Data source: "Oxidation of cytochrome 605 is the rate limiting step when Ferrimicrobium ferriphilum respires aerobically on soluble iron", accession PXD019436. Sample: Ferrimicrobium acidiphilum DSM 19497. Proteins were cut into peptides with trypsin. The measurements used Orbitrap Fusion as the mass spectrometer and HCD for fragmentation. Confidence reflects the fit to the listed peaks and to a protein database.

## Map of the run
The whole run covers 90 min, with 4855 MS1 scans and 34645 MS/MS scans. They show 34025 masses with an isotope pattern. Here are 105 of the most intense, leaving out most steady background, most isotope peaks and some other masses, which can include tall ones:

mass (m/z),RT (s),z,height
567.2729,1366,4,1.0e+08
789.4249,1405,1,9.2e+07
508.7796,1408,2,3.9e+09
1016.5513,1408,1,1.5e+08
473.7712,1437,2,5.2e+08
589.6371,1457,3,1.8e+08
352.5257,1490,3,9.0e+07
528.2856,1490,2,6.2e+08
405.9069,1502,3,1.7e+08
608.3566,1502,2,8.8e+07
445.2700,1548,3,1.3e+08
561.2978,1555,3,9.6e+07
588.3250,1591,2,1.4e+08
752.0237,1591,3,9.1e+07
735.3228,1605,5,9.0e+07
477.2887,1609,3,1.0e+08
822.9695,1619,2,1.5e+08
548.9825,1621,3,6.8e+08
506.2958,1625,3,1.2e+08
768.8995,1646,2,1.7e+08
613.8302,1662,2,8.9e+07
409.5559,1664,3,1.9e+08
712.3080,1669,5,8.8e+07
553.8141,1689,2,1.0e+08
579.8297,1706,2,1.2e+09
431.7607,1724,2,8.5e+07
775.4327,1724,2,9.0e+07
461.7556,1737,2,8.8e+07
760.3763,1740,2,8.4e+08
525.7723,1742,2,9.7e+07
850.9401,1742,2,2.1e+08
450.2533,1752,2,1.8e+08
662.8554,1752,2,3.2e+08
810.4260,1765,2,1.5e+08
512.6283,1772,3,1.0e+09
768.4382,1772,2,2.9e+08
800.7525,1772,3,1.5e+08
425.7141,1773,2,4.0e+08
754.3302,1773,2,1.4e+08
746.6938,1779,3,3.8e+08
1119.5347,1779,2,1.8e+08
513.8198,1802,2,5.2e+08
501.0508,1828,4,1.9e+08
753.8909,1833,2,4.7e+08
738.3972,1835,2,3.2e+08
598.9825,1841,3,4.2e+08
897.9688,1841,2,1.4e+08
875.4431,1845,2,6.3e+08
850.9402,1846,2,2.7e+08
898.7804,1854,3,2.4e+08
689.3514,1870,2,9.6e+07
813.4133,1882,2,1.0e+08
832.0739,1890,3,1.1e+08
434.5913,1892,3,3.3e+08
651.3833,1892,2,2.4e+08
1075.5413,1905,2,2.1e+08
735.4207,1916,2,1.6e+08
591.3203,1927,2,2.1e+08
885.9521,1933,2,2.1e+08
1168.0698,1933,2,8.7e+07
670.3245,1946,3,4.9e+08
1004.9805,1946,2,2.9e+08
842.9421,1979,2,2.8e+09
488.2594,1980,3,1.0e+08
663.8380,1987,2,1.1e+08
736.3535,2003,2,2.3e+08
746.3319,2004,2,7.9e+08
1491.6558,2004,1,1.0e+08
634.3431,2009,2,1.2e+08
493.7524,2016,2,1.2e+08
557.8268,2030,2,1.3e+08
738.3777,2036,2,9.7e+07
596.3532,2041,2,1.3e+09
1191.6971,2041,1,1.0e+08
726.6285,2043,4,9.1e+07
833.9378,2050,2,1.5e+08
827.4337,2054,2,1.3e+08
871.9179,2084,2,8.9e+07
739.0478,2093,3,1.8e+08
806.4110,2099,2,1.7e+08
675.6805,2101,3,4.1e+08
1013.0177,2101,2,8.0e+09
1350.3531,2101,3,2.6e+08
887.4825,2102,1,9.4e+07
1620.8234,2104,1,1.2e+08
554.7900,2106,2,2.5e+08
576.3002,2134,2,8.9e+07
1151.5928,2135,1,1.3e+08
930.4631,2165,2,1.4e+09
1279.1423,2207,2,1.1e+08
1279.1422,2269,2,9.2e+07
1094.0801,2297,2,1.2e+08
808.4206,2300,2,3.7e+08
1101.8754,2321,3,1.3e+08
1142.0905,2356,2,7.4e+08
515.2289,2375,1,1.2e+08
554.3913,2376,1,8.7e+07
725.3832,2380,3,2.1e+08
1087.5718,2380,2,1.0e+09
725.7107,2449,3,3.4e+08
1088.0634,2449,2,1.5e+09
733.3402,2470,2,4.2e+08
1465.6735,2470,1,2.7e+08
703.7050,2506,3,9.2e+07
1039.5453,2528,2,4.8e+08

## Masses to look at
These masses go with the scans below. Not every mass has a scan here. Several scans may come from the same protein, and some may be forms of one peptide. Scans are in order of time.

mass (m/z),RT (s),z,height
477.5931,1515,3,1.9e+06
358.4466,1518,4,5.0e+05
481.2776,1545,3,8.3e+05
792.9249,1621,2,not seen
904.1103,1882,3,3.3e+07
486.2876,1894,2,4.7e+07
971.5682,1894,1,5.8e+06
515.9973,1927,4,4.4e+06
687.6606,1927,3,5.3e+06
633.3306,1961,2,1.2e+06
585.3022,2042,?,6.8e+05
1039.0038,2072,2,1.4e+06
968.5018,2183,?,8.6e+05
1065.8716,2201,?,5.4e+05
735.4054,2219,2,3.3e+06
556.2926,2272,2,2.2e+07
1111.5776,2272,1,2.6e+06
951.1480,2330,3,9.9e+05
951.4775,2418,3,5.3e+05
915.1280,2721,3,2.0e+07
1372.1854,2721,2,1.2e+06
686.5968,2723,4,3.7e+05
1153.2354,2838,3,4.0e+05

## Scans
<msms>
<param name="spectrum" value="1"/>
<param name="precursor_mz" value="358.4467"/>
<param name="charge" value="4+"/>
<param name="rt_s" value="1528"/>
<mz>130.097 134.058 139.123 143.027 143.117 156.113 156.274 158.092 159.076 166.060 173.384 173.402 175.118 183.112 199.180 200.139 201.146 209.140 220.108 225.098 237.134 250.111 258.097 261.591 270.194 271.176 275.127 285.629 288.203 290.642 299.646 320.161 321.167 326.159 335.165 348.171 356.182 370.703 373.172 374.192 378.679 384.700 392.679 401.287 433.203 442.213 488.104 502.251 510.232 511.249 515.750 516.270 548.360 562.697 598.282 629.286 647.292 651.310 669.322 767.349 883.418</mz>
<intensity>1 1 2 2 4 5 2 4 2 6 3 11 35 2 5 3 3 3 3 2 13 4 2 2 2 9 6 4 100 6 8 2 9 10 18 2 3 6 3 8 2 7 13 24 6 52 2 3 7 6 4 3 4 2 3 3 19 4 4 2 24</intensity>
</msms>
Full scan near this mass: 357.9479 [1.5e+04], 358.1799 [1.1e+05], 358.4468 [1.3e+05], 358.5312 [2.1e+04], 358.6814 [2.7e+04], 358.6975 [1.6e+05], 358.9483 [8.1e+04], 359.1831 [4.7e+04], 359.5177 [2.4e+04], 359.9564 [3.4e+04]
Peptide call: VHHHSAVDFIIR 0.99
From: Uncharacterized protein (FEAC_05030, A0A0D8FX19)
Marked peaks:
| m/z | ion |
|---|---|
| 158.092 | y1-17 |
| 159.076 | internal SA |
| 175.118 | y1 |
| 201.146 | y3^2 |
| 209.140 | a2 |
| 225.098 | internal HS |
| 237.134 | b2 |
| 270.194 | y2-18 |
| 271.176 | y2-17 |
| 275.127 | internal HH |
| 288.203 | y2 |
| 290.642 | b5-18^2 |
| 299.646 | b5^2 |
| 326.159 | b6-18^2 |
| 335.165 | b6^2 |
| 356.182 | b3-18 |
| 373.172 | internal SAVD |
| 374.192 | b3 |
| 384.700 | b7^2 |
| 401.287 | y3 |
| 433.203 | b8-18^2 |
| 442.213 | b8^2 |
| 511.249 | b4 |
| 515.750 | b9^2 |
| 548.360 | y4 |
| 598.282 | b5 |
| 651.310 | b6-18 |
| 669.322 | b6 |
| 883.418 | b8 |

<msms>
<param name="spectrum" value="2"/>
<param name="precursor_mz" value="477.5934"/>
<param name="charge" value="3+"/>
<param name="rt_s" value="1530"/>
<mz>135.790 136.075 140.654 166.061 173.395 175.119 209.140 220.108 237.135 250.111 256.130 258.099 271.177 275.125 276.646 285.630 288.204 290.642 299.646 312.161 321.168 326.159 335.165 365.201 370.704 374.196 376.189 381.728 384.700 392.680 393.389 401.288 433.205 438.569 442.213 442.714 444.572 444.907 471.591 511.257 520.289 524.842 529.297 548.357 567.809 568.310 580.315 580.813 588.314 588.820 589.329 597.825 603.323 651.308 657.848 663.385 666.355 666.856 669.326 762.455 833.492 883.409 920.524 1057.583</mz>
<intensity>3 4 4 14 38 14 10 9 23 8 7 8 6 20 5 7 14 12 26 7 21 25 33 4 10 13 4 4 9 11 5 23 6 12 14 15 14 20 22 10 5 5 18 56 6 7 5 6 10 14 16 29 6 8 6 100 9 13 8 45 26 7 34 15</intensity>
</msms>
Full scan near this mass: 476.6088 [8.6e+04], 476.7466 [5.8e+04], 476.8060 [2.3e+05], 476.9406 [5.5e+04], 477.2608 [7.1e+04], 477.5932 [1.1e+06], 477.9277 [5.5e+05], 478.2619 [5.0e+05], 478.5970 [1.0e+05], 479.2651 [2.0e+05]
Same neutral mass as scan 1, at another charge and at about the same time. Shared peaks include that scan's b6, b6^2, b7^2, b8^2, y1, y2, y3 and y4.
Peptide call: VHHHSAVDFIIR 0.99
From: Uncharacterized protein (FEAC_05030, A0A0D8FX19)
Marked peaks:
| m/z | ion |
|---|---|
| 175.119 | y1 |
| 209.140 | a2 |
| 237.135 | b2 |
| 256.130 | b4^2 |
| 271.177 | y2-17 |
| 275.125 | internal HH |
| 288.204 | y2 |
| 290.642 | b5-18^2 |
| 299.646 | b5^2 |
| 326.159 | b6-18^2 |
| 335.165 | b6^2 |
| 374.196 | b3 |
| 376.189 | internal DFI |
| 381.728 | y6^2 |
| 384.700 | b7^2 |
| 401.288 | y3 |
| 433.205 | b8-18^2 |
| 442.213 | b8^2 |
| 442.714 | b8^2 iso1 |
| 444.572 | y11^3 |
| 444.907 | y11^3 iso1 |
| 471.591 | prec-18^3 |
| 511.257 | b4 |
| 520.289 | y9-18^2 |
| 529.297 | y9^2 |
| 548.357 | y4 |
| 588.820 | y10-18^2 |
| 597.825 | y10^2 |
| 651.308 | b6-18 |
| 657.848 | y11-17^2 |
| 663.385 | y5 |
| 666.355 | y11^2 |
| 666.856 | y11^2 iso1 |
| 669.326 | b6 |
| 762.455 | y6 |
| 833.492 | y7 |
| 920.524 | y8 |
| 1057.583 | y9 |

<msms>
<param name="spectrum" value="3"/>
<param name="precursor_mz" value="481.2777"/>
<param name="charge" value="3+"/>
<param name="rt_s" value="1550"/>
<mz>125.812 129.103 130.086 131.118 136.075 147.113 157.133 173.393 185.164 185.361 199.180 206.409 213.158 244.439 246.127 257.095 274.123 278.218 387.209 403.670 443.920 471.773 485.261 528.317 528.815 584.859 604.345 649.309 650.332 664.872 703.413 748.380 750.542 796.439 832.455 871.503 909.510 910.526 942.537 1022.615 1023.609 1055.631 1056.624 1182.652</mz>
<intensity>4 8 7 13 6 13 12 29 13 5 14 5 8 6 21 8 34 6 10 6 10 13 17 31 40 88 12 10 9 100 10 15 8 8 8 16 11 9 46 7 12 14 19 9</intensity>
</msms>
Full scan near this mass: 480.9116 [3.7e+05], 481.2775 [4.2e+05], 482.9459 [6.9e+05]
Peptide call: IC(cam)IIAGTRPEAIK 0.99
From: UDP-N-acetylglucosamine 2-epimerase (non-hydrolyzing) (mnaA, A0A0D8FQX2)
Marked peaks:
| m/z | ion |
|---|---|
| 129.103 | y1-18 |
| 130.086 | y1-17 |
| 147.113 | y1 |
| 246.127 | a2 |
| 274.123 | b2 |
| 387.209 | b3 |
| 471.773 | y9^2 |
| 528.317 | y10^2 |
| 528.815 | y10^2 iso1 |
| 584.859 | y11^2 |
| 664.872 | y12^2 |
| 871.503 | y8 |
| 942.537 | y9 |
| 1055.631 | y10 |
| 1182.652 | b11 |

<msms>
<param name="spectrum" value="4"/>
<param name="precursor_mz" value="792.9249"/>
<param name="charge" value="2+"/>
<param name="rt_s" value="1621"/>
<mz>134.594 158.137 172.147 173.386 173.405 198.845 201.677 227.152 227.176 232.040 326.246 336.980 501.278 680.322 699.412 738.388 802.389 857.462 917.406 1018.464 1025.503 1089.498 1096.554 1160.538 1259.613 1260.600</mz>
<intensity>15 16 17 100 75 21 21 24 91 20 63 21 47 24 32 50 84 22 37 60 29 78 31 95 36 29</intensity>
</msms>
Peptide call: ILVVAATDGPM(ox)PQTR 0.90 / ILVVAATDGP(ox)MPQTR 0.05
Too few site-determining ions to place the modification firmly.
From: Elongation factor Tu (tuf, A0A0D8FWX0)
Marked peaks, assuming the first:
| m/z | ion |
|---|---|
| 227.176 | b2 |
| 326.246 | b3 |
| 501.278 | y4 |
| 738.388 | y7-64 |
| 802.389 | y7 |
| 917.406 | y8 |
| 1018.464 | y9 |
| 1025.503 | y10-64 |
| 1089.498 | y10 |
| 1160.538 | y11 |
| 1259.613 | y12 |

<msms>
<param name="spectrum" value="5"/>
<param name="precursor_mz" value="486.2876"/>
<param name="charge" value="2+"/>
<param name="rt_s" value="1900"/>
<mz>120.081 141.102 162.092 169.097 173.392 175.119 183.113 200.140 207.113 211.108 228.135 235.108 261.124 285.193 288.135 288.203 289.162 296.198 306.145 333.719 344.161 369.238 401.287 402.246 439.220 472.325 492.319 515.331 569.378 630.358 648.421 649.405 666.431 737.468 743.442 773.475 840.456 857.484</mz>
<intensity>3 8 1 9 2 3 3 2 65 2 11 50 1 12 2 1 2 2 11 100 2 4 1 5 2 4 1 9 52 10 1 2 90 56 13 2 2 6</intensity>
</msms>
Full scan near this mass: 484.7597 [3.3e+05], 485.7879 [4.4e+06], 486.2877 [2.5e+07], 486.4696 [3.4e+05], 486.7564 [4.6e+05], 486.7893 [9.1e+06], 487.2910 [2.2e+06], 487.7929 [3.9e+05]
Peptide call: SFAPPAILR 0.99
From: NADH-quinone oxidoreductase subunit 5 (nqo5, A0A0D8FWJ9)
Marked peaks:
| m/z | ion |
|---|---|
| 120.081 | F immonium |
| 141.102 | internal AP-28 |
| 169.097 | internal AP |
| 175.119 | y1 |
| 207.113 | a2 |
| 235.108 | b2 |
| 285.193 | y5^2 |
| 288.135 | b3-18 |
| 288.203 | y2 |
| 306.145 | b3 |
| 333.719 | y6^2 |
| 369.238 | y7^2 |
| 401.287 | y3 |
| 472.325 | y4 |
| 492.319 | internal PPAIL |
| 569.378 | y5 |
| 649.405 | y6-17 |
| 666.431 | y6 |
| 737.468 | y7 |

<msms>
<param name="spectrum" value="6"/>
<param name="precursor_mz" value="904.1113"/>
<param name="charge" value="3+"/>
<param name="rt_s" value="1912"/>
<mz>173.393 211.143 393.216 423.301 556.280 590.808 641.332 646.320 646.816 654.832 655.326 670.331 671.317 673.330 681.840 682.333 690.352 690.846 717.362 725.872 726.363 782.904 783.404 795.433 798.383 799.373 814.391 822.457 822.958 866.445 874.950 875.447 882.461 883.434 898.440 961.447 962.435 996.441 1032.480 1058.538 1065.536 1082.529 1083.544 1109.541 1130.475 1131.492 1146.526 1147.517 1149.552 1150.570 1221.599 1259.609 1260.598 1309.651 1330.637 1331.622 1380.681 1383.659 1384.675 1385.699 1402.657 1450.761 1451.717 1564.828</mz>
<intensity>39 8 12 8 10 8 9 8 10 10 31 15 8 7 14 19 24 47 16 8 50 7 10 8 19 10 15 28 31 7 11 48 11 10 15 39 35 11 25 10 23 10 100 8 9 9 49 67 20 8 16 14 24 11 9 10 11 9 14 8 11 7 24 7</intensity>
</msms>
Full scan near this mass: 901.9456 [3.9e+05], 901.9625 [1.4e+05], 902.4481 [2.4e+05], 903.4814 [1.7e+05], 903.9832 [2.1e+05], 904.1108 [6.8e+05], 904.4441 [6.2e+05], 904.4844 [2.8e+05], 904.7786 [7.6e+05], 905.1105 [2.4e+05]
Peptide call: unknown

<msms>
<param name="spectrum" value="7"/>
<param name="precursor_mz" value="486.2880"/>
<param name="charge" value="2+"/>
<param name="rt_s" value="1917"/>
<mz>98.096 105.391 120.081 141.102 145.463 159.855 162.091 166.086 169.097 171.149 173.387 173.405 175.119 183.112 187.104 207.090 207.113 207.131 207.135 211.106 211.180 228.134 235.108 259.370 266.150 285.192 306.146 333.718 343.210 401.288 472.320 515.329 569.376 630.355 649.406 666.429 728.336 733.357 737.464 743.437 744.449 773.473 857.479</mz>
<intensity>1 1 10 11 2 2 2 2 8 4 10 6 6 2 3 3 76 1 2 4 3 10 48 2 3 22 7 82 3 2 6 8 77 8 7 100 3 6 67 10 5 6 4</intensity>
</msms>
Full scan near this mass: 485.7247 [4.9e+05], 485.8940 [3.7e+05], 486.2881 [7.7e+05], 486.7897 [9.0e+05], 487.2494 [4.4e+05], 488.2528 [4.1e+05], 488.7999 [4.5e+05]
The same precursor as scan 5 and at about the same time. Recurring here: that scan's y1, y3, y4, y5, y5^2, y6, y6^2 and y7.
Peptide call: SFAPPAILR 0.99
From: NADH-quinone oxidoreductase subunit 5 (nqo5, A0A0D8FWJ9)
Marked peaks:
| m/z | ion |
|---|---|
| 120.081 | F immonium |
| 141.102 | internal AP-28 |
| 169.097 | internal AP |
| 175.119 | y1 |
| 207.113 | a2 |
| 235.108 | b2 |
| 266.150 | internal APP |
| 285.192 | y5^2 |
| 306.146 | b3 |
| 333.718 | y6^2 |
| 401.288 | y3 |
| 472.320 | y4 |
| 569.376 | y5 |
| 649.406 | y6-17 |
| 666.429 | y6 |
| 737.464 | y7 |

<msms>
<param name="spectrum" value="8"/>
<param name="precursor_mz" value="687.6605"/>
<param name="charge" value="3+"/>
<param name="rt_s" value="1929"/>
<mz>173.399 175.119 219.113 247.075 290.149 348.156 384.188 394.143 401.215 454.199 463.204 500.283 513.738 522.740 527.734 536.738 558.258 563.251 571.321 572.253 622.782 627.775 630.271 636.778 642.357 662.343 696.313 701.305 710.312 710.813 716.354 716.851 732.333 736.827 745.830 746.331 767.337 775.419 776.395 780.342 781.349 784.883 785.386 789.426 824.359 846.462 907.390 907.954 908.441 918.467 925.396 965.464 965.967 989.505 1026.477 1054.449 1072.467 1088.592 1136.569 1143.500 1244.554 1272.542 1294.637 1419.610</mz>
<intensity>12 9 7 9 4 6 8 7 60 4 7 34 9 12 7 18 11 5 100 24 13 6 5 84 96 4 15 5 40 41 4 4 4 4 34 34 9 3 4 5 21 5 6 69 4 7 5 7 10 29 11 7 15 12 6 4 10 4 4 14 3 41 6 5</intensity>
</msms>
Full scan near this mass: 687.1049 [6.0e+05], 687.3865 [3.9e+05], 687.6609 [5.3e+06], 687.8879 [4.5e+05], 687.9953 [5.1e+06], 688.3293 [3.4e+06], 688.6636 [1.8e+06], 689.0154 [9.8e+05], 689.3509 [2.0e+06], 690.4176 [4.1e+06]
Peptide call: MDFVHHGTFAEFAAVPER 0.99
From: Zinc-type alcohol dehydrogenase-like protein (FEAC_15920, A0A0D8FTQ5)
Marked peaks:
| m/z | ion |
|---|---|
| 175.119 | y1 |
| 219.113 | internal FA |
| 247.075 | b2 |
| 290.149 | internal FAA |
| 348.156 | internal FAE |
| 384.188 | y3-17 |
| 394.143 | b3 |
| 401.215 | y3 |
| 454.199 | b8-18^2 |
| 463.204 | b8^2 |
| 500.283 | y4 |
| 527.734 | b9-18^2 |
| 536.738 | b9^2 |
| 563.251 | b10-18^2 |
| 571.321 | y5 |
| 572.253 | b10^2 |
| 627.775 | b11-18^2 |
| 630.271 | b5 |
| 636.778 | b11^2 |
| 642.357 | y6 |
| 701.305 | b12-18^2 |
| 710.312 | b12^2 |
| 710.813 | b12^2 iso1 |
| 716.354 | y13^2 |
| 716.851 | y13^2 iso1 |
| 736.827 | b13-18^2 |
| 745.830 | b13^2 |
| 746.331 | b13^2 iso1 |
| 767.337 | b6 |
| 781.349 | b14^2 |
| 784.883 | y14^2 |
| 785.386 | y14^2 iso1 |
| 789.426 | y7 |
| 907.390 | b8-18 |
| 907.954 | y16^2 |
| 918.467 | y8 |
| 925.396 | b8 |
| 965.464 | y17^2 |
| 965.967 | y17^2 iso1 |
| 989.505 | y9 |
| 1054.449 | b9-18 |
| 1072.467 | b9 |
| 1136.569 | y10 |
| 1143.500 | b10 |
| 1244.554 | a11 |
| 1272.542 | b11 |
| 1294.637 | y12 |
| 1419.610 | b12 |

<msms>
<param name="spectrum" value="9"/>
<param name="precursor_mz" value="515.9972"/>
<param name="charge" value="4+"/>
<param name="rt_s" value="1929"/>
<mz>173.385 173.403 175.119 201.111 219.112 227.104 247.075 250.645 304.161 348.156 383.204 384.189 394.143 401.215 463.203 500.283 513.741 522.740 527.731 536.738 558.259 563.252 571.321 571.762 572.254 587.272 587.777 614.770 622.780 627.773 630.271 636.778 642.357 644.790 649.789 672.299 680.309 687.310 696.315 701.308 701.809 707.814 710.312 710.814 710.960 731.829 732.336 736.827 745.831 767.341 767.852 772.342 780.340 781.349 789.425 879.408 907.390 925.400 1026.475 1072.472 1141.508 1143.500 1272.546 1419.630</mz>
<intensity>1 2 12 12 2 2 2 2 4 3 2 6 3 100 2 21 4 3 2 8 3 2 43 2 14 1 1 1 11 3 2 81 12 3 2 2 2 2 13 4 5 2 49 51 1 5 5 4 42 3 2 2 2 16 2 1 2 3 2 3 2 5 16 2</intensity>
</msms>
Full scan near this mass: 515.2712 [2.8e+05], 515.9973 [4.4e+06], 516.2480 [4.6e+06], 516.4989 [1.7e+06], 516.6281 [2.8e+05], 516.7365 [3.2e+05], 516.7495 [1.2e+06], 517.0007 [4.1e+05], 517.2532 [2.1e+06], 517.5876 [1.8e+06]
The same neutral mass as scan 8, at another charge and at about the same time. Recurring here: that scan's b13^2, b14^2, y1, y3, y4, y5, y6 and y7.
Peptide call: MDFVHHGTFAEFAAVPER 0.99
From: Zinc-type alcohol dehydrogenase-like protein (FEAC_15920, A0A0D8FTQ5)
Marked peaks:
| m/z | ion |
|---|---|
| 175.119 | y1 |
| 201.111 | y3^2 |
| 219.112 | internal FA |
| 227.104 | internal PE |
| 247.075 | b2 |
| 250.645 | y4^2 |
| 304.161 | y2 |
| 348.156 | internal FAE |
| 383.204 | y3-18 |
| 384.189 | y3-17 |
| 394.143 | b3 |
| 401.215 | y3 |
| 463.203 | b8^2 |
| 500.283 | y4 |
| 527.731 | b9-18^2 |
| 536.738 | b9^2 |
| 563.252 | b10-18^2 |
| 571.321 | y5 |
| 572.254 | b10^2 |
| 627.773 | b11-18^2 |
| 630.271 | b5 |
| 636.778 | b11^2 |
| 642.357 | y6 |
| 701.308 | b12-18^2 |
| 701.809 | b12-18^2 iso1 |
| 710.312 | b12^2 |
| 710.814 | b12^2 iso1 |
| 736.827 | b13-18^2 |
| 745.831 | b13^2 |
| 772.342 | b14-18^2 |
| 781.349 | b14^2 |
| 789.425 | y7 |
| 879.408 | b16^2 |
| 907.390 | b8-18 |
| 925.400 | b8 |
| 1072.472 | b9 |
| 1143.500 | b10 |
| 1272.546 | b11 |

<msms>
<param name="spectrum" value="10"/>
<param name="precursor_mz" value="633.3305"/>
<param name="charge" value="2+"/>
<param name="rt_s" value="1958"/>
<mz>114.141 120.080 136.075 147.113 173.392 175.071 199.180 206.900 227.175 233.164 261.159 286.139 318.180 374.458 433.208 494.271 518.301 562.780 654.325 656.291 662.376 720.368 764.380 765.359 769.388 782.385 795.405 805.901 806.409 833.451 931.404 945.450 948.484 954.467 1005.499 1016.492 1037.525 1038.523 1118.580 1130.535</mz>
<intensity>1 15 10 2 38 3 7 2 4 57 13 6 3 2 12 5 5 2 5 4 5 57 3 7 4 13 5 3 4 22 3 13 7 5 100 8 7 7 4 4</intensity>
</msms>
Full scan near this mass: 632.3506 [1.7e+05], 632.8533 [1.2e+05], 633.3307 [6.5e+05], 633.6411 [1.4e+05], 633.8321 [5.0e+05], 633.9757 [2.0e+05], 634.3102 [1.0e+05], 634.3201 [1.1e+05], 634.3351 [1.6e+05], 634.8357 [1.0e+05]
Peptide call: FIGDLPEGVYR 0.99
From: ATP-dependent DNA helicase UvrD1 (pcrA, A0A0D8FX22)
Marked peaks:
| m/z | ion |
|---|---|
| 120.080 | F immonium |
| 136.075 | Y immonium |
| 233.164 | a2 |
| 261.159 | b2 |
| 286.139 | internal IGD |
| 318.180 | b3 |
| 433.208 | b4 |
| 494.271 | y4 |
| 720.368 | y6 |
| 833.451 | y7 |
| 948.484 | y8 |
| 1005.499 | y9 |
| 1118.580 | y10 |

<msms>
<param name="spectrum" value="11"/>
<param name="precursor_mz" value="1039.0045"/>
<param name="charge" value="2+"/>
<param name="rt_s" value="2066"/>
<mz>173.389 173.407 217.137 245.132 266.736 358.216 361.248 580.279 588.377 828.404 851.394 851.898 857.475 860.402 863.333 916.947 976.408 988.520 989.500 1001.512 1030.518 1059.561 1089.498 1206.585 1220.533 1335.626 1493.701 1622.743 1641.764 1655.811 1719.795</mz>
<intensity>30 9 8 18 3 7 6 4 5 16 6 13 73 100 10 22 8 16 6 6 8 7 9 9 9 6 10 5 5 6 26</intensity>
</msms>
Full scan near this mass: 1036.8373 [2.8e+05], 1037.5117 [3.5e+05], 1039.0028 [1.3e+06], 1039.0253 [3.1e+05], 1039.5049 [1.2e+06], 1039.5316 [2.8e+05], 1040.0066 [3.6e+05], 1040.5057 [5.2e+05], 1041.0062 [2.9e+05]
Peptide call: IMLPEGTEM(ox)AMPGDNITIK 0.99
From: Elongation factor Tu (tuf, A0A0D8FWX0)
Marked peaks:
| m/z | ion |
|---|---|
| 217.137 | a2 |
| 245.132 | b2 |
| 358.216 | b3 |
| 361.248 | y3 |
| 588.377 | y5 |
| 828.404 | y16-64^2 |
| 851.394 | y16-18^2 |
| 851.898 | y16-17^2 |
| 857.475 | y8 |
| 860.402 | y16^2 |
| 916.947 | y17^2 |
| 988.520 | y9 |
| 1059.561 | y10 |
| 1089.498 | b10 |
| 1206.585 | y11 |
| 1220.533 | b11 |
| 1335.626 | y12 |
| 1493.701 | y14 |
| 1622.743 | y15 |
| 1719.795 | y16 |

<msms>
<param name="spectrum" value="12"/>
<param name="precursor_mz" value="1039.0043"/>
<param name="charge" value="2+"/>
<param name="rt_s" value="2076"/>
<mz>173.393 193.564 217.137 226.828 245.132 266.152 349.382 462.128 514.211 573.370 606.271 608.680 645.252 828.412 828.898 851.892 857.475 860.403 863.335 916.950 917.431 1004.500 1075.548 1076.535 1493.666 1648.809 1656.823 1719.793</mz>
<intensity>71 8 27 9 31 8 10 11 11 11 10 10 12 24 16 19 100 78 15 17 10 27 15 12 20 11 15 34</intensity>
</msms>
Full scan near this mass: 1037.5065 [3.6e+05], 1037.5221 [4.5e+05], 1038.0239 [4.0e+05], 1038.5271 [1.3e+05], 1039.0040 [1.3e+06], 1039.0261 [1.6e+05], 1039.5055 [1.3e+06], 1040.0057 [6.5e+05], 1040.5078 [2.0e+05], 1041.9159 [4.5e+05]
Same precursor as scan 11 and at about the same time. A modification may sit on another residue here, which would move the fragments between the two sites. Shared peaks include that scan's b2, y8, y16, y16^2 and y17^2.
Peptide call: IMLPEGTEMAM(ox)PGDNITIK 0.90
From: Elongation factor Tu (tuf, A0A0D8FWX0)
Marked peaks:
| m/z | ion |
|---|---|
| 217.137 | a2 |
| 245.132 | b2 |
| 645.252 | internal PEGTEM |
| 851.892 | y16-17^2 |
| 857.475 | y8 |
| 860.403 | y16^2 |
| 916.950 | y17^2 |
| 1004.500 | y9 |
| 1075.548 | y10 |
| 1719.793 | y16 |

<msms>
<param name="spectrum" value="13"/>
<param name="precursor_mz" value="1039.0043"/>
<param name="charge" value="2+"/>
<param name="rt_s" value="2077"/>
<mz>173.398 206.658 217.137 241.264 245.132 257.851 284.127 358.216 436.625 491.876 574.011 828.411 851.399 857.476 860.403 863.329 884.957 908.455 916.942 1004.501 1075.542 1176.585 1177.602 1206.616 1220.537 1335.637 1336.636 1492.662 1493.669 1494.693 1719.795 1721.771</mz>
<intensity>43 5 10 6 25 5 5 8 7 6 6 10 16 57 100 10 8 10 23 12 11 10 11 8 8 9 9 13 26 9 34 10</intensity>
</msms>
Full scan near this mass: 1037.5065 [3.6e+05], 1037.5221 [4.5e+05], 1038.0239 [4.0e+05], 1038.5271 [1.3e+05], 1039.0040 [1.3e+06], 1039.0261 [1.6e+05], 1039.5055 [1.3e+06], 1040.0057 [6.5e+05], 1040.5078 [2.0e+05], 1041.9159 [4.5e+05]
The same precursor as scan 12 and at about the same time. Shared peaks include that scan's b2, y8, y9, y10, y16, y16^2 and y17^2.
Peptide call: IMLPEGTEMAM(ox)PGDNITIK 0.90
From: Elongation factor Tu (tuf, A0A0D8FWX0)
Marked peaks:
| m/z | ion |
|---|---|
| 217.137 | a2 |
| 245.132 | b2 |
| 358.216 | b3 |
| 851.399 | y16-18^2 |
| 857.476 | y8 |
| 860.403 | y16^2 |
| 916.942 | y17^2 |
| 1004.501 | y9 |
| 1075.542 | y10 |
| 1220.537 | b11 |
| 1335.637 | y12 |
| 1336.636 | y12 iso1 |
| 1719.795 | y16 |

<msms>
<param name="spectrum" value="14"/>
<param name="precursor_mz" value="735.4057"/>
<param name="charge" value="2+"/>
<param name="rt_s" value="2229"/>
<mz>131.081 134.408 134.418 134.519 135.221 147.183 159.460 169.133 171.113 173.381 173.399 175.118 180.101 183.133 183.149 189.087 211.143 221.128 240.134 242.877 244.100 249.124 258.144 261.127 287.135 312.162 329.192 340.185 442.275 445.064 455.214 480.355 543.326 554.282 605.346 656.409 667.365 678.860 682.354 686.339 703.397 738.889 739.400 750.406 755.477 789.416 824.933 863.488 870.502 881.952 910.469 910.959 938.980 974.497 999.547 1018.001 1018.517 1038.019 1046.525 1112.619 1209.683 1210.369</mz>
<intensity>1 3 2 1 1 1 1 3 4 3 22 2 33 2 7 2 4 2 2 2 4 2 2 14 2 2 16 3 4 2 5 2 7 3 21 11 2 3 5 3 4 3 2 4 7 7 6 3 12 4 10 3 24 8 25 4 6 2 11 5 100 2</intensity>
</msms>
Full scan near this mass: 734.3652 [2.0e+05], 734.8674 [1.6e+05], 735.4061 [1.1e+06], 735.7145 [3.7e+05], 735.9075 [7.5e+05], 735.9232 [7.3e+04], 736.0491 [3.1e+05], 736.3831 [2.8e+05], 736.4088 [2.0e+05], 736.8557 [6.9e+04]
Peptide call: LM(ox)PIEDVLTIPGR 0.99
From: Elongation factor Tu (tuf, A0A0D8FWX0)
Marked peaks:
| m/z | ion |
|---|---|
| 175.118 | y1 |
| 183.149 | internal PI-28 |
| 211.143 | internal PI |
| 261.127 | b2 |
| 312.162 | y3-17 |
| 329.192 | y3 |
| 340.185 | internal PIE |
| 442.275 | y4 |
| 455.214 | internal PIED |
| 543.326 | y5 |
| 554.282 | internal PIEDV |
| 605.346 | y11^2 |
| 656.409 | y6 |
| 667.365 | internal PIEDVL |
| 678.860 | y12^2 |
| 750.406 | b7-64 |
| 755.477 | y7 |
| 863.488 | b8-64 |
| 870.502 | y8 |
| 999.547 | y9 |
| 1209.683 | y11 |

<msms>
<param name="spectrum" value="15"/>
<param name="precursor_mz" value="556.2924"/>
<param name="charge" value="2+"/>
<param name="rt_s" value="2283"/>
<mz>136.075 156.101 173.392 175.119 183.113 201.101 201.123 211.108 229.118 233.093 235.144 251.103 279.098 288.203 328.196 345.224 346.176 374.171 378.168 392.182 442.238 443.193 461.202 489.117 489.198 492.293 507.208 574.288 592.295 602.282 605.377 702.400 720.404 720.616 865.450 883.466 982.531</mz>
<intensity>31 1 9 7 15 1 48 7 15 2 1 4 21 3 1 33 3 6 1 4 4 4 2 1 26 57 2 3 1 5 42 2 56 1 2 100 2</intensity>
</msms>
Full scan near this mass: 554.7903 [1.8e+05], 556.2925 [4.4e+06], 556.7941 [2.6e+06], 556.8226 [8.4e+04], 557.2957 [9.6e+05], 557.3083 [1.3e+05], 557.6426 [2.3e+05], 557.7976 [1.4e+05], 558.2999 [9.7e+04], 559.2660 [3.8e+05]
Peptide call: EVYDLFGIR 0.99
From: NADH-quinone oxidoreductase subunit 5 (nqo5, A0A0D8FWJ9)
Marked peaks:
| m/z | ion |
|---|---|
| 136.075 | Y immonium |
| 175.119 | y1 |
| 201.123 | a2 |
| 211.108 | b2-18 |
| 229.118 | b2 |
| 251.103 | internal YD-28 |
| 279.098 | internal YD |
| 288.203 | y2 |
| 328.196 | y3-17 |
| 345.224 | y3 |
| 374.171 | b3-18 |
| 378.168 | internal VYD |
| 392.182 | b3 |
| 442.238 | y7^2 |
| 489.198 | b4-18 |
| 492.293 | y4 |
| 507.208 | b4 |
| 602.282 | b5-18 |
| 605.377 | y5 |
| 702.400 | y6-18 |
| 720.404 | y6 |
| 865.450 | y7-18 |
| 883.466 | y7 |
| 982.531 | y8 |

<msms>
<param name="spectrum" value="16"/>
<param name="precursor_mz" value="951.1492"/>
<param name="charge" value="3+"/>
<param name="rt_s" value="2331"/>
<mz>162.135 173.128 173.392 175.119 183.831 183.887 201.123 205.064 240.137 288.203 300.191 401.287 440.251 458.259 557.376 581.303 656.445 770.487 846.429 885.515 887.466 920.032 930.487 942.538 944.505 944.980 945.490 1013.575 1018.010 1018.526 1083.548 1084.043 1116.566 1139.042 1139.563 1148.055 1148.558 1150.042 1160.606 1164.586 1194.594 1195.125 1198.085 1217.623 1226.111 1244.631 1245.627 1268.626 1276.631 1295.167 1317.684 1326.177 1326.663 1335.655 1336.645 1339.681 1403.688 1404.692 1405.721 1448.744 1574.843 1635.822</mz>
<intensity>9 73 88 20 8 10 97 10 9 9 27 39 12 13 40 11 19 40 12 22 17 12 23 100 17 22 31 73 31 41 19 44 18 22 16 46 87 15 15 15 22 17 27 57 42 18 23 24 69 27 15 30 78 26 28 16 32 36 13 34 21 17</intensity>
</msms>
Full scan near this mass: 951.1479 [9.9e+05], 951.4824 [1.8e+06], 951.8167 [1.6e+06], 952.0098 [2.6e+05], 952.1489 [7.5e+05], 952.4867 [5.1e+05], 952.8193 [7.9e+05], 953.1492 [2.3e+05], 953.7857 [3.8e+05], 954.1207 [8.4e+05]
Peptide call: TVVTGVEMFNKELGEGM(ox)AGDNVGVLLR 0.99
From: Elongation factor Tu (tuf, A0A0D8FWX0)
Marked peaks:
| m/z | ion |
|---|---|
| 173.128 | a2 |
| 175.119 | y1 |
| 201.123 | b2 |
| 205.064 | internal GM(ox) |
| 288.203 | y2 |
| 300.191 | b3 |
| 401.287 | y3 |
| 440.251 | b5-18 |
| 458.259 | b5 |
| 557.376 | y5 |
| 656.445 | y6 |
| 770.487 | y7 |
| 846.429 | b16^2 |
| 885.515 | y8 |
| 887.466 | y17^2 |
| 942.538 | y9 |
| 1013.575 | y10 |
| 1018.010 | y19^2 |
| 1083.548 | y20^2 |
| 1084.043 | y20^2 iso1 |
| 1139.042 | b22-18^2 |
| 1160.606 | y11 |
| 1217.623 | y12 |
| 1226.111 | y23^2 |
| 1244.631 | y24-64^2 |
| 1276.631 | y24^2 |
| 1326.177 | y25^2 |
| 1335.655 | b12 |
| 1403.688 | y14 |
| 1404.692 | y14 iso1 |
| 1448.744 | b13 |

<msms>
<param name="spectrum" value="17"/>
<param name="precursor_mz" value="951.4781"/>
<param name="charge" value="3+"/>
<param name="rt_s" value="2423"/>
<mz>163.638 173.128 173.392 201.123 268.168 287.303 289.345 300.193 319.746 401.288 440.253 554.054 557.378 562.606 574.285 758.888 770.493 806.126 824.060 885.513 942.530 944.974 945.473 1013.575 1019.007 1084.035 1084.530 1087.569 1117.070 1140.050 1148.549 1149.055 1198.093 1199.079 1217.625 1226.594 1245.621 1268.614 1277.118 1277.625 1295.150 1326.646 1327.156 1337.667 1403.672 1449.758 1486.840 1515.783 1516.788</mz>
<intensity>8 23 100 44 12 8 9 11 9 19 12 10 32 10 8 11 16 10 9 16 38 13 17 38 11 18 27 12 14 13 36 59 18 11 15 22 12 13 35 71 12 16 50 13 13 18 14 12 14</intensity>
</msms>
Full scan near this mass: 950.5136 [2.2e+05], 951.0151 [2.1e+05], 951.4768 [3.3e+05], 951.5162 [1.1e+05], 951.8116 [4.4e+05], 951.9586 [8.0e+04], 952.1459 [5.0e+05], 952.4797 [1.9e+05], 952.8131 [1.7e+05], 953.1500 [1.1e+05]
Against scan 16, this peptide measures about 0.99 Da heavier. The peaks in common include scan 16's y3, y5, y7, y8, y9, y10, y12 and y14. Shifted by that mass, divided by the ion's charge: scan 16's b13 to 1449.758, y20^2 to 1084.035, y24^2 to 1277.118, y25^2 to 1326.646.
Peptide call: TVVTGVEMFN(deam)KELGEGM(ox)AGDNVGVLLR 0.95
From: Elongation factor Tu (tuf, A0A0D8FWX0)
Marked peaks:
| m/z | ion |
|---|---|
| 173.128 | a2 |
| 201.123 | b2 |
| 300.193 | b3 |
| 401.288 | y3 |
| 440.253 | b5-18 |
| 557.378 | y5 |
| 758.888 | y15^2 |
| 770.493 | y7 |
| 885.513 | y8 |
| 942.530 | y9 |
| 944.974 | y18^2 |
| 945.473 | prec-18^3 |
| 1013.575 | y10 |
| 1084.035 | y20^2 |
| 1084.530 | y20^2 iso1 |
| 1140.050 | y21-17^2 |
| 1148.549 | b22^2 |
| 1149.055 | b22^2 iso1 |
| 1198.093 | y22^2 |
| 1217.625 | y12 |
| 1226.594 | b24^2 |
| 1268.614 | y24-17^2 |
| 1277.118 | y24^2 |
| 1277.625 | y24^2 iso1 |
| 1326.646 | y25^2 |
| 1403.672 | y14 |
| 1449.758 | b13 |
| 1516.788 | y15 |

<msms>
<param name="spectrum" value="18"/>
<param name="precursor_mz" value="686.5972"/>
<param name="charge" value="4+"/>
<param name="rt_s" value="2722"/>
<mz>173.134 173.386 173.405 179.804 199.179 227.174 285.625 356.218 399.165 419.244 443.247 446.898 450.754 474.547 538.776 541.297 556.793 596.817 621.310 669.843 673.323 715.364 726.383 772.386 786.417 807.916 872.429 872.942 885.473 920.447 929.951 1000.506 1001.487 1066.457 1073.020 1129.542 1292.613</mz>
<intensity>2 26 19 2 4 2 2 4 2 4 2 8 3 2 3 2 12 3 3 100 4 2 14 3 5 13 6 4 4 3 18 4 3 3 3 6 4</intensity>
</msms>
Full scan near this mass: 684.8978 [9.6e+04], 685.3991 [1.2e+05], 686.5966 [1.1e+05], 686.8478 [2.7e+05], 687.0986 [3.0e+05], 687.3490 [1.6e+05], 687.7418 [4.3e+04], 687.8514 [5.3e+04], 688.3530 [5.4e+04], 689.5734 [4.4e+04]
Peptide call: IIELMDAVDEYIPEPDRPLDRPF 0.99
From: Elongation factor Tu (tuf, A0A0D8FWX0)
Marked peaks:
| m/z | ion |
|---|---|
| 199.179 | a2 |
| 227.174 | b2 |
| 356.218 | b3 |
| 419.244 | y3 |
| 446.898 | y11^3 |
| 450.754 | y7^2 |
| 556.793 | y9^2 |
| 621.310 | y10^2 |
| 669.843 | y11^2 |
| 715.364 | b6 |
| 726.383 | y12^2 |
| 786.417 | b7 |
| 807.916 | y13^2 |
| 872.429 | y14^2 |
| 885.473 | b8 |
| 929.951 | y15^2 |
| 1000.506 | b9 |
| 1129.542 | b10 |
| 1292.613 | b11 |

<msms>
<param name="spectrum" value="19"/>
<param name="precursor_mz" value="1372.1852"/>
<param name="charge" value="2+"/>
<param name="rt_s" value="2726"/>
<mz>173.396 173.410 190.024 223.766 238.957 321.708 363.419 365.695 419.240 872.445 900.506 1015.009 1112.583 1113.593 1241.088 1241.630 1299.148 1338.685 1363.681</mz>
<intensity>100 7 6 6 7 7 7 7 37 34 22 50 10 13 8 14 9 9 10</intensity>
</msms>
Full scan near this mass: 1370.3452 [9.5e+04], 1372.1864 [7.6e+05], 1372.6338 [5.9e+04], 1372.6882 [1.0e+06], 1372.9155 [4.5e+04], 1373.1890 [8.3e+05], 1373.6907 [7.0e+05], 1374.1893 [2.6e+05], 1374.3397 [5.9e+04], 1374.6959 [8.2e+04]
Peptide call: IIELMDAVDEYIPEPDRPLDRPF 0.90
From: Elongation factor Tu (tuf, A0A0D8FWX0)
Marked peaks:
| m/z | ion |
|---|---|
| 419.240 | y3 |
| 872.445 | y14^2 |
| 900.506 | y7 |
| 1015.009 | y17^2 |
| 1112.583 | y9 |
| 1113.593 | y9 iso1 |
| 1241.630 | y10 |
| 1338.685 | y11 |
| 1363.681 | prec-17^2 |

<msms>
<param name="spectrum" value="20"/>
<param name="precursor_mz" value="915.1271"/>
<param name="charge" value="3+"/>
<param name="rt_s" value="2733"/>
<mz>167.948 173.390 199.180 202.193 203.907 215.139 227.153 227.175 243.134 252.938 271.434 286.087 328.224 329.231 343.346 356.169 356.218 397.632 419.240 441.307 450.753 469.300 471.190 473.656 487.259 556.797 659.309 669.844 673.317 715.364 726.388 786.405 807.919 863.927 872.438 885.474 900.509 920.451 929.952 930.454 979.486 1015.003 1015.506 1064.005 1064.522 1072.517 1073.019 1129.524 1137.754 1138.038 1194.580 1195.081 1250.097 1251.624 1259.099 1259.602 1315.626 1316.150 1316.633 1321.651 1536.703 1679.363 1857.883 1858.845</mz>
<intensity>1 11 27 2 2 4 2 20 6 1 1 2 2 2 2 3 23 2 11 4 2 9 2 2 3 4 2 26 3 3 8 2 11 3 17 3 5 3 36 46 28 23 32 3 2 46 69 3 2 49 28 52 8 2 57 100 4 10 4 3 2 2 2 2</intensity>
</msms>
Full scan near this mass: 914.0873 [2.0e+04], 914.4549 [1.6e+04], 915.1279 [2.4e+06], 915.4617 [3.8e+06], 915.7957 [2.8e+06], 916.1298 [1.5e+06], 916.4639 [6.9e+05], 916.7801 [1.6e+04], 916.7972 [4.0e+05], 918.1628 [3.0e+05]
The same neutral mass as scan 18, in a different charge state and at about the same time. The peaks in common include scan 18's y3, y7^2, y9^2, y11^2, y12^2, y13^2, y14^2 and y15^2.
Peptide call: IIELMDAVDEYIPEPDRPLDRPF 0.99
From: Elongation factor Tu (tuf, A0A0D8FWX0)
Marked peaks:
| m/z | ion |
|---|---|
| 199.180 | a2 |
| 215.139 | internal IE-28 |
| 227.175 | b2 |
| 243.134 | internal IE |
| 328.224 | a3 |
| 356.218 | b3 |
| 419.240 | y3 |
| 441.307 | a4 |
| 450.753 | y7^2 |
| 469.300 | b4 |
| 487.259 | internal IELM |
| 556.797 | y9^2 |
| 669.844 | y11^2 |
| 715.364 | b6 |
| 726.388 | y12^2 |
| 786.405 | b7 |
| 807.919 | y13^2 |
| 863.927 | y14-17^2 |
| 872.438 | y14^2 |
| 885.474 | b8 |
| 900.509 | y7 |
| 929.952 | y15^2 |
| 930.454 | y15^2 iso1 |
| 979.486 | y16^2 |
| 1015.003 | y17^2 |
| 1015.506 | y17^2 iso1 |
| 1064.005 | y18-17^2 |
| 1072.517 | y18^2 |
| 1073.019 | y18^2 iso1 |
| 1138.038 | y19^2 |
| 1194.580 | y20^2 |
| 1195.081 | y20^2 iso1 |
| 1250.097 | y21-18^2 |
| 1259.099 | y21^2 |
| 1259.602 | y21^2 iso1 |
| 1321.651 | y11-17 |

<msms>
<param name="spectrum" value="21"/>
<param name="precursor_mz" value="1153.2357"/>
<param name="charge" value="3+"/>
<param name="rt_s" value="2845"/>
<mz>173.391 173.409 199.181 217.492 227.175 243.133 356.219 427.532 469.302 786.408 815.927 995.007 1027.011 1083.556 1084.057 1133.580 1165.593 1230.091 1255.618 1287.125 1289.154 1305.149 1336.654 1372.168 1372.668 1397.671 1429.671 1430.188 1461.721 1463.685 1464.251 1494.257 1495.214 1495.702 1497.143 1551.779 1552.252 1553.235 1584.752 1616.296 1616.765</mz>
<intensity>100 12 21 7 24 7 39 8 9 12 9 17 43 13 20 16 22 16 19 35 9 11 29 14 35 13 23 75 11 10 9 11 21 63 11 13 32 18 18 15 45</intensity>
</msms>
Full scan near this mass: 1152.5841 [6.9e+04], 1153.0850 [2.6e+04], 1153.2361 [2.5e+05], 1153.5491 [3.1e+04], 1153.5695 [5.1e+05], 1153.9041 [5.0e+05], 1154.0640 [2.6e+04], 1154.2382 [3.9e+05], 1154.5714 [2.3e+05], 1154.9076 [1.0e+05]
Relative to scan 18, this peptide measures about 714.33 Da heavier. Shared peaks include scan 18's b2, b3 and b7. Moved by the same mass, divided by the ion's charge: scan 18's y3 to 1133.580 (y9 here), y11^2 to 1027.011 (y17^2 here), y12^2 to 1083.556 (y18^2 here), y15^2 to 1287.125 (y21^2 here).
Peptide call: IIELMDAVDEYIPEPDRPLDRPFLM(ox)PIED 0.80 / something else 0.20
From: Elongation factor Tu (tuf, A0A0D8FWX0), if the peptide is right
Marked peaks:
| m/z | ion |
|---|---|
| 199.181 | a2 |
| 227.175 | b2 |
| 356.219 | b3 |
| 469.302 | b4 |
| 786.408 | b7 |
| 995.007 | y17-64^2 |
| 1027.011 | y17^2 |
| 1083.556 | y18^2 |
| 1084.057 | y18^2 iso1 |
| 1133.580 | y9 |
| 1287.125 | y21^2 |
| 1336.654 | y22^2 |
| 1372.168 | y23^2 |
| 1372.668 | y23^2 iso1 |
| 1429.671 | y24^2 |
| 1495.214 | y25^2 |
| 1616.296 | y27^2 |

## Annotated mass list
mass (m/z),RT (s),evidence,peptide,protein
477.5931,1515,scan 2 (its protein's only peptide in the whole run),VHHHSAVDFIIR,Uncharacterized protein (A0A0D8FX19) (rests on one peptide)
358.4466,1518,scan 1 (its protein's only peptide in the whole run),VHHHSAVDFIIR,Uncharacterized protein (A0A0D8FX19) (rests on one peptide)
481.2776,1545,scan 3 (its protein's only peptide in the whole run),IC(cam)IIAGTRPEAIK,mnaA (rests on one peptide)
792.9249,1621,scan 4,ILVVAATDGPM(ox)PQTR (site uncertain),tuf
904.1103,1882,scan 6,unknown,-
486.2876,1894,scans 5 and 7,SFAPPAILR,nqo5
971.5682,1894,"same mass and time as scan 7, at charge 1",SFAPPAILR,nqo5
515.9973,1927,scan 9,MDFVHHGTFAEFAAVPER,Zinc-type alcohol dehydrogenase-like protein (A0A0D8FTQ5)
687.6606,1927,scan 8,MDFVHHGTFAEFAAVPER,Zinc-type alcohol dehydrogenase-like protein (A0A0D8FTQ5)
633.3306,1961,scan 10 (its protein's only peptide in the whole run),FIGDLPEGVYR,pcrA (rests on one peptide)
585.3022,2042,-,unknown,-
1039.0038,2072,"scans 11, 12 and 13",IMLPEGTEM(ox)AMPGDNITIK,tuf
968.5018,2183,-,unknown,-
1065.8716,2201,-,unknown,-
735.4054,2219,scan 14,LM(ox)PIEDVLTIPGR,tuf
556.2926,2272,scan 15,EVYDLFGIR,nqo5
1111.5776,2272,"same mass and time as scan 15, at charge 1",EVYDLFGIR,nqo5
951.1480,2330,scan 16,TVVTGVEMFNKELGEGM(ox)AGDNVGVLLR,tuf
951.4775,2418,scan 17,TVVTGVEMFN(deam)KELGEGM(ox)AGDNVGVLLR,tuf
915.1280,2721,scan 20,IIELMDAVDEYIPEPDRPLDRPF,tuf
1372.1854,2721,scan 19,IIELMDAVDEYIPEPDRPLDRPF,tuf
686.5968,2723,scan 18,IIELMDAVDEYIPEPDRPLDRPF,tuf
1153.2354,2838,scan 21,IIELMDAVDEYIPEPDRPLDRPFLM(ox)PIED (uncertain),"tuf, if the peptide is right"

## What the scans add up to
- Scans 4, 11, 12, 13, 14, 16, 17, 18, 19 and 20: 5 peptides of Elongation factor Tu (tuf, A0A0D8FWX0). These scans cover residues 104-118, 190-225, 255-281 and 343-361 of its 395 residues. Scan 21 may belong here too.
- Scans 5, 7 and 15: 2 peptides of NADH-quinone oxidoreductase subunit 5 (nqo5, A0A0D8FWJ9). These scans cover residues 64-72 and 100-108 of its 149 residues.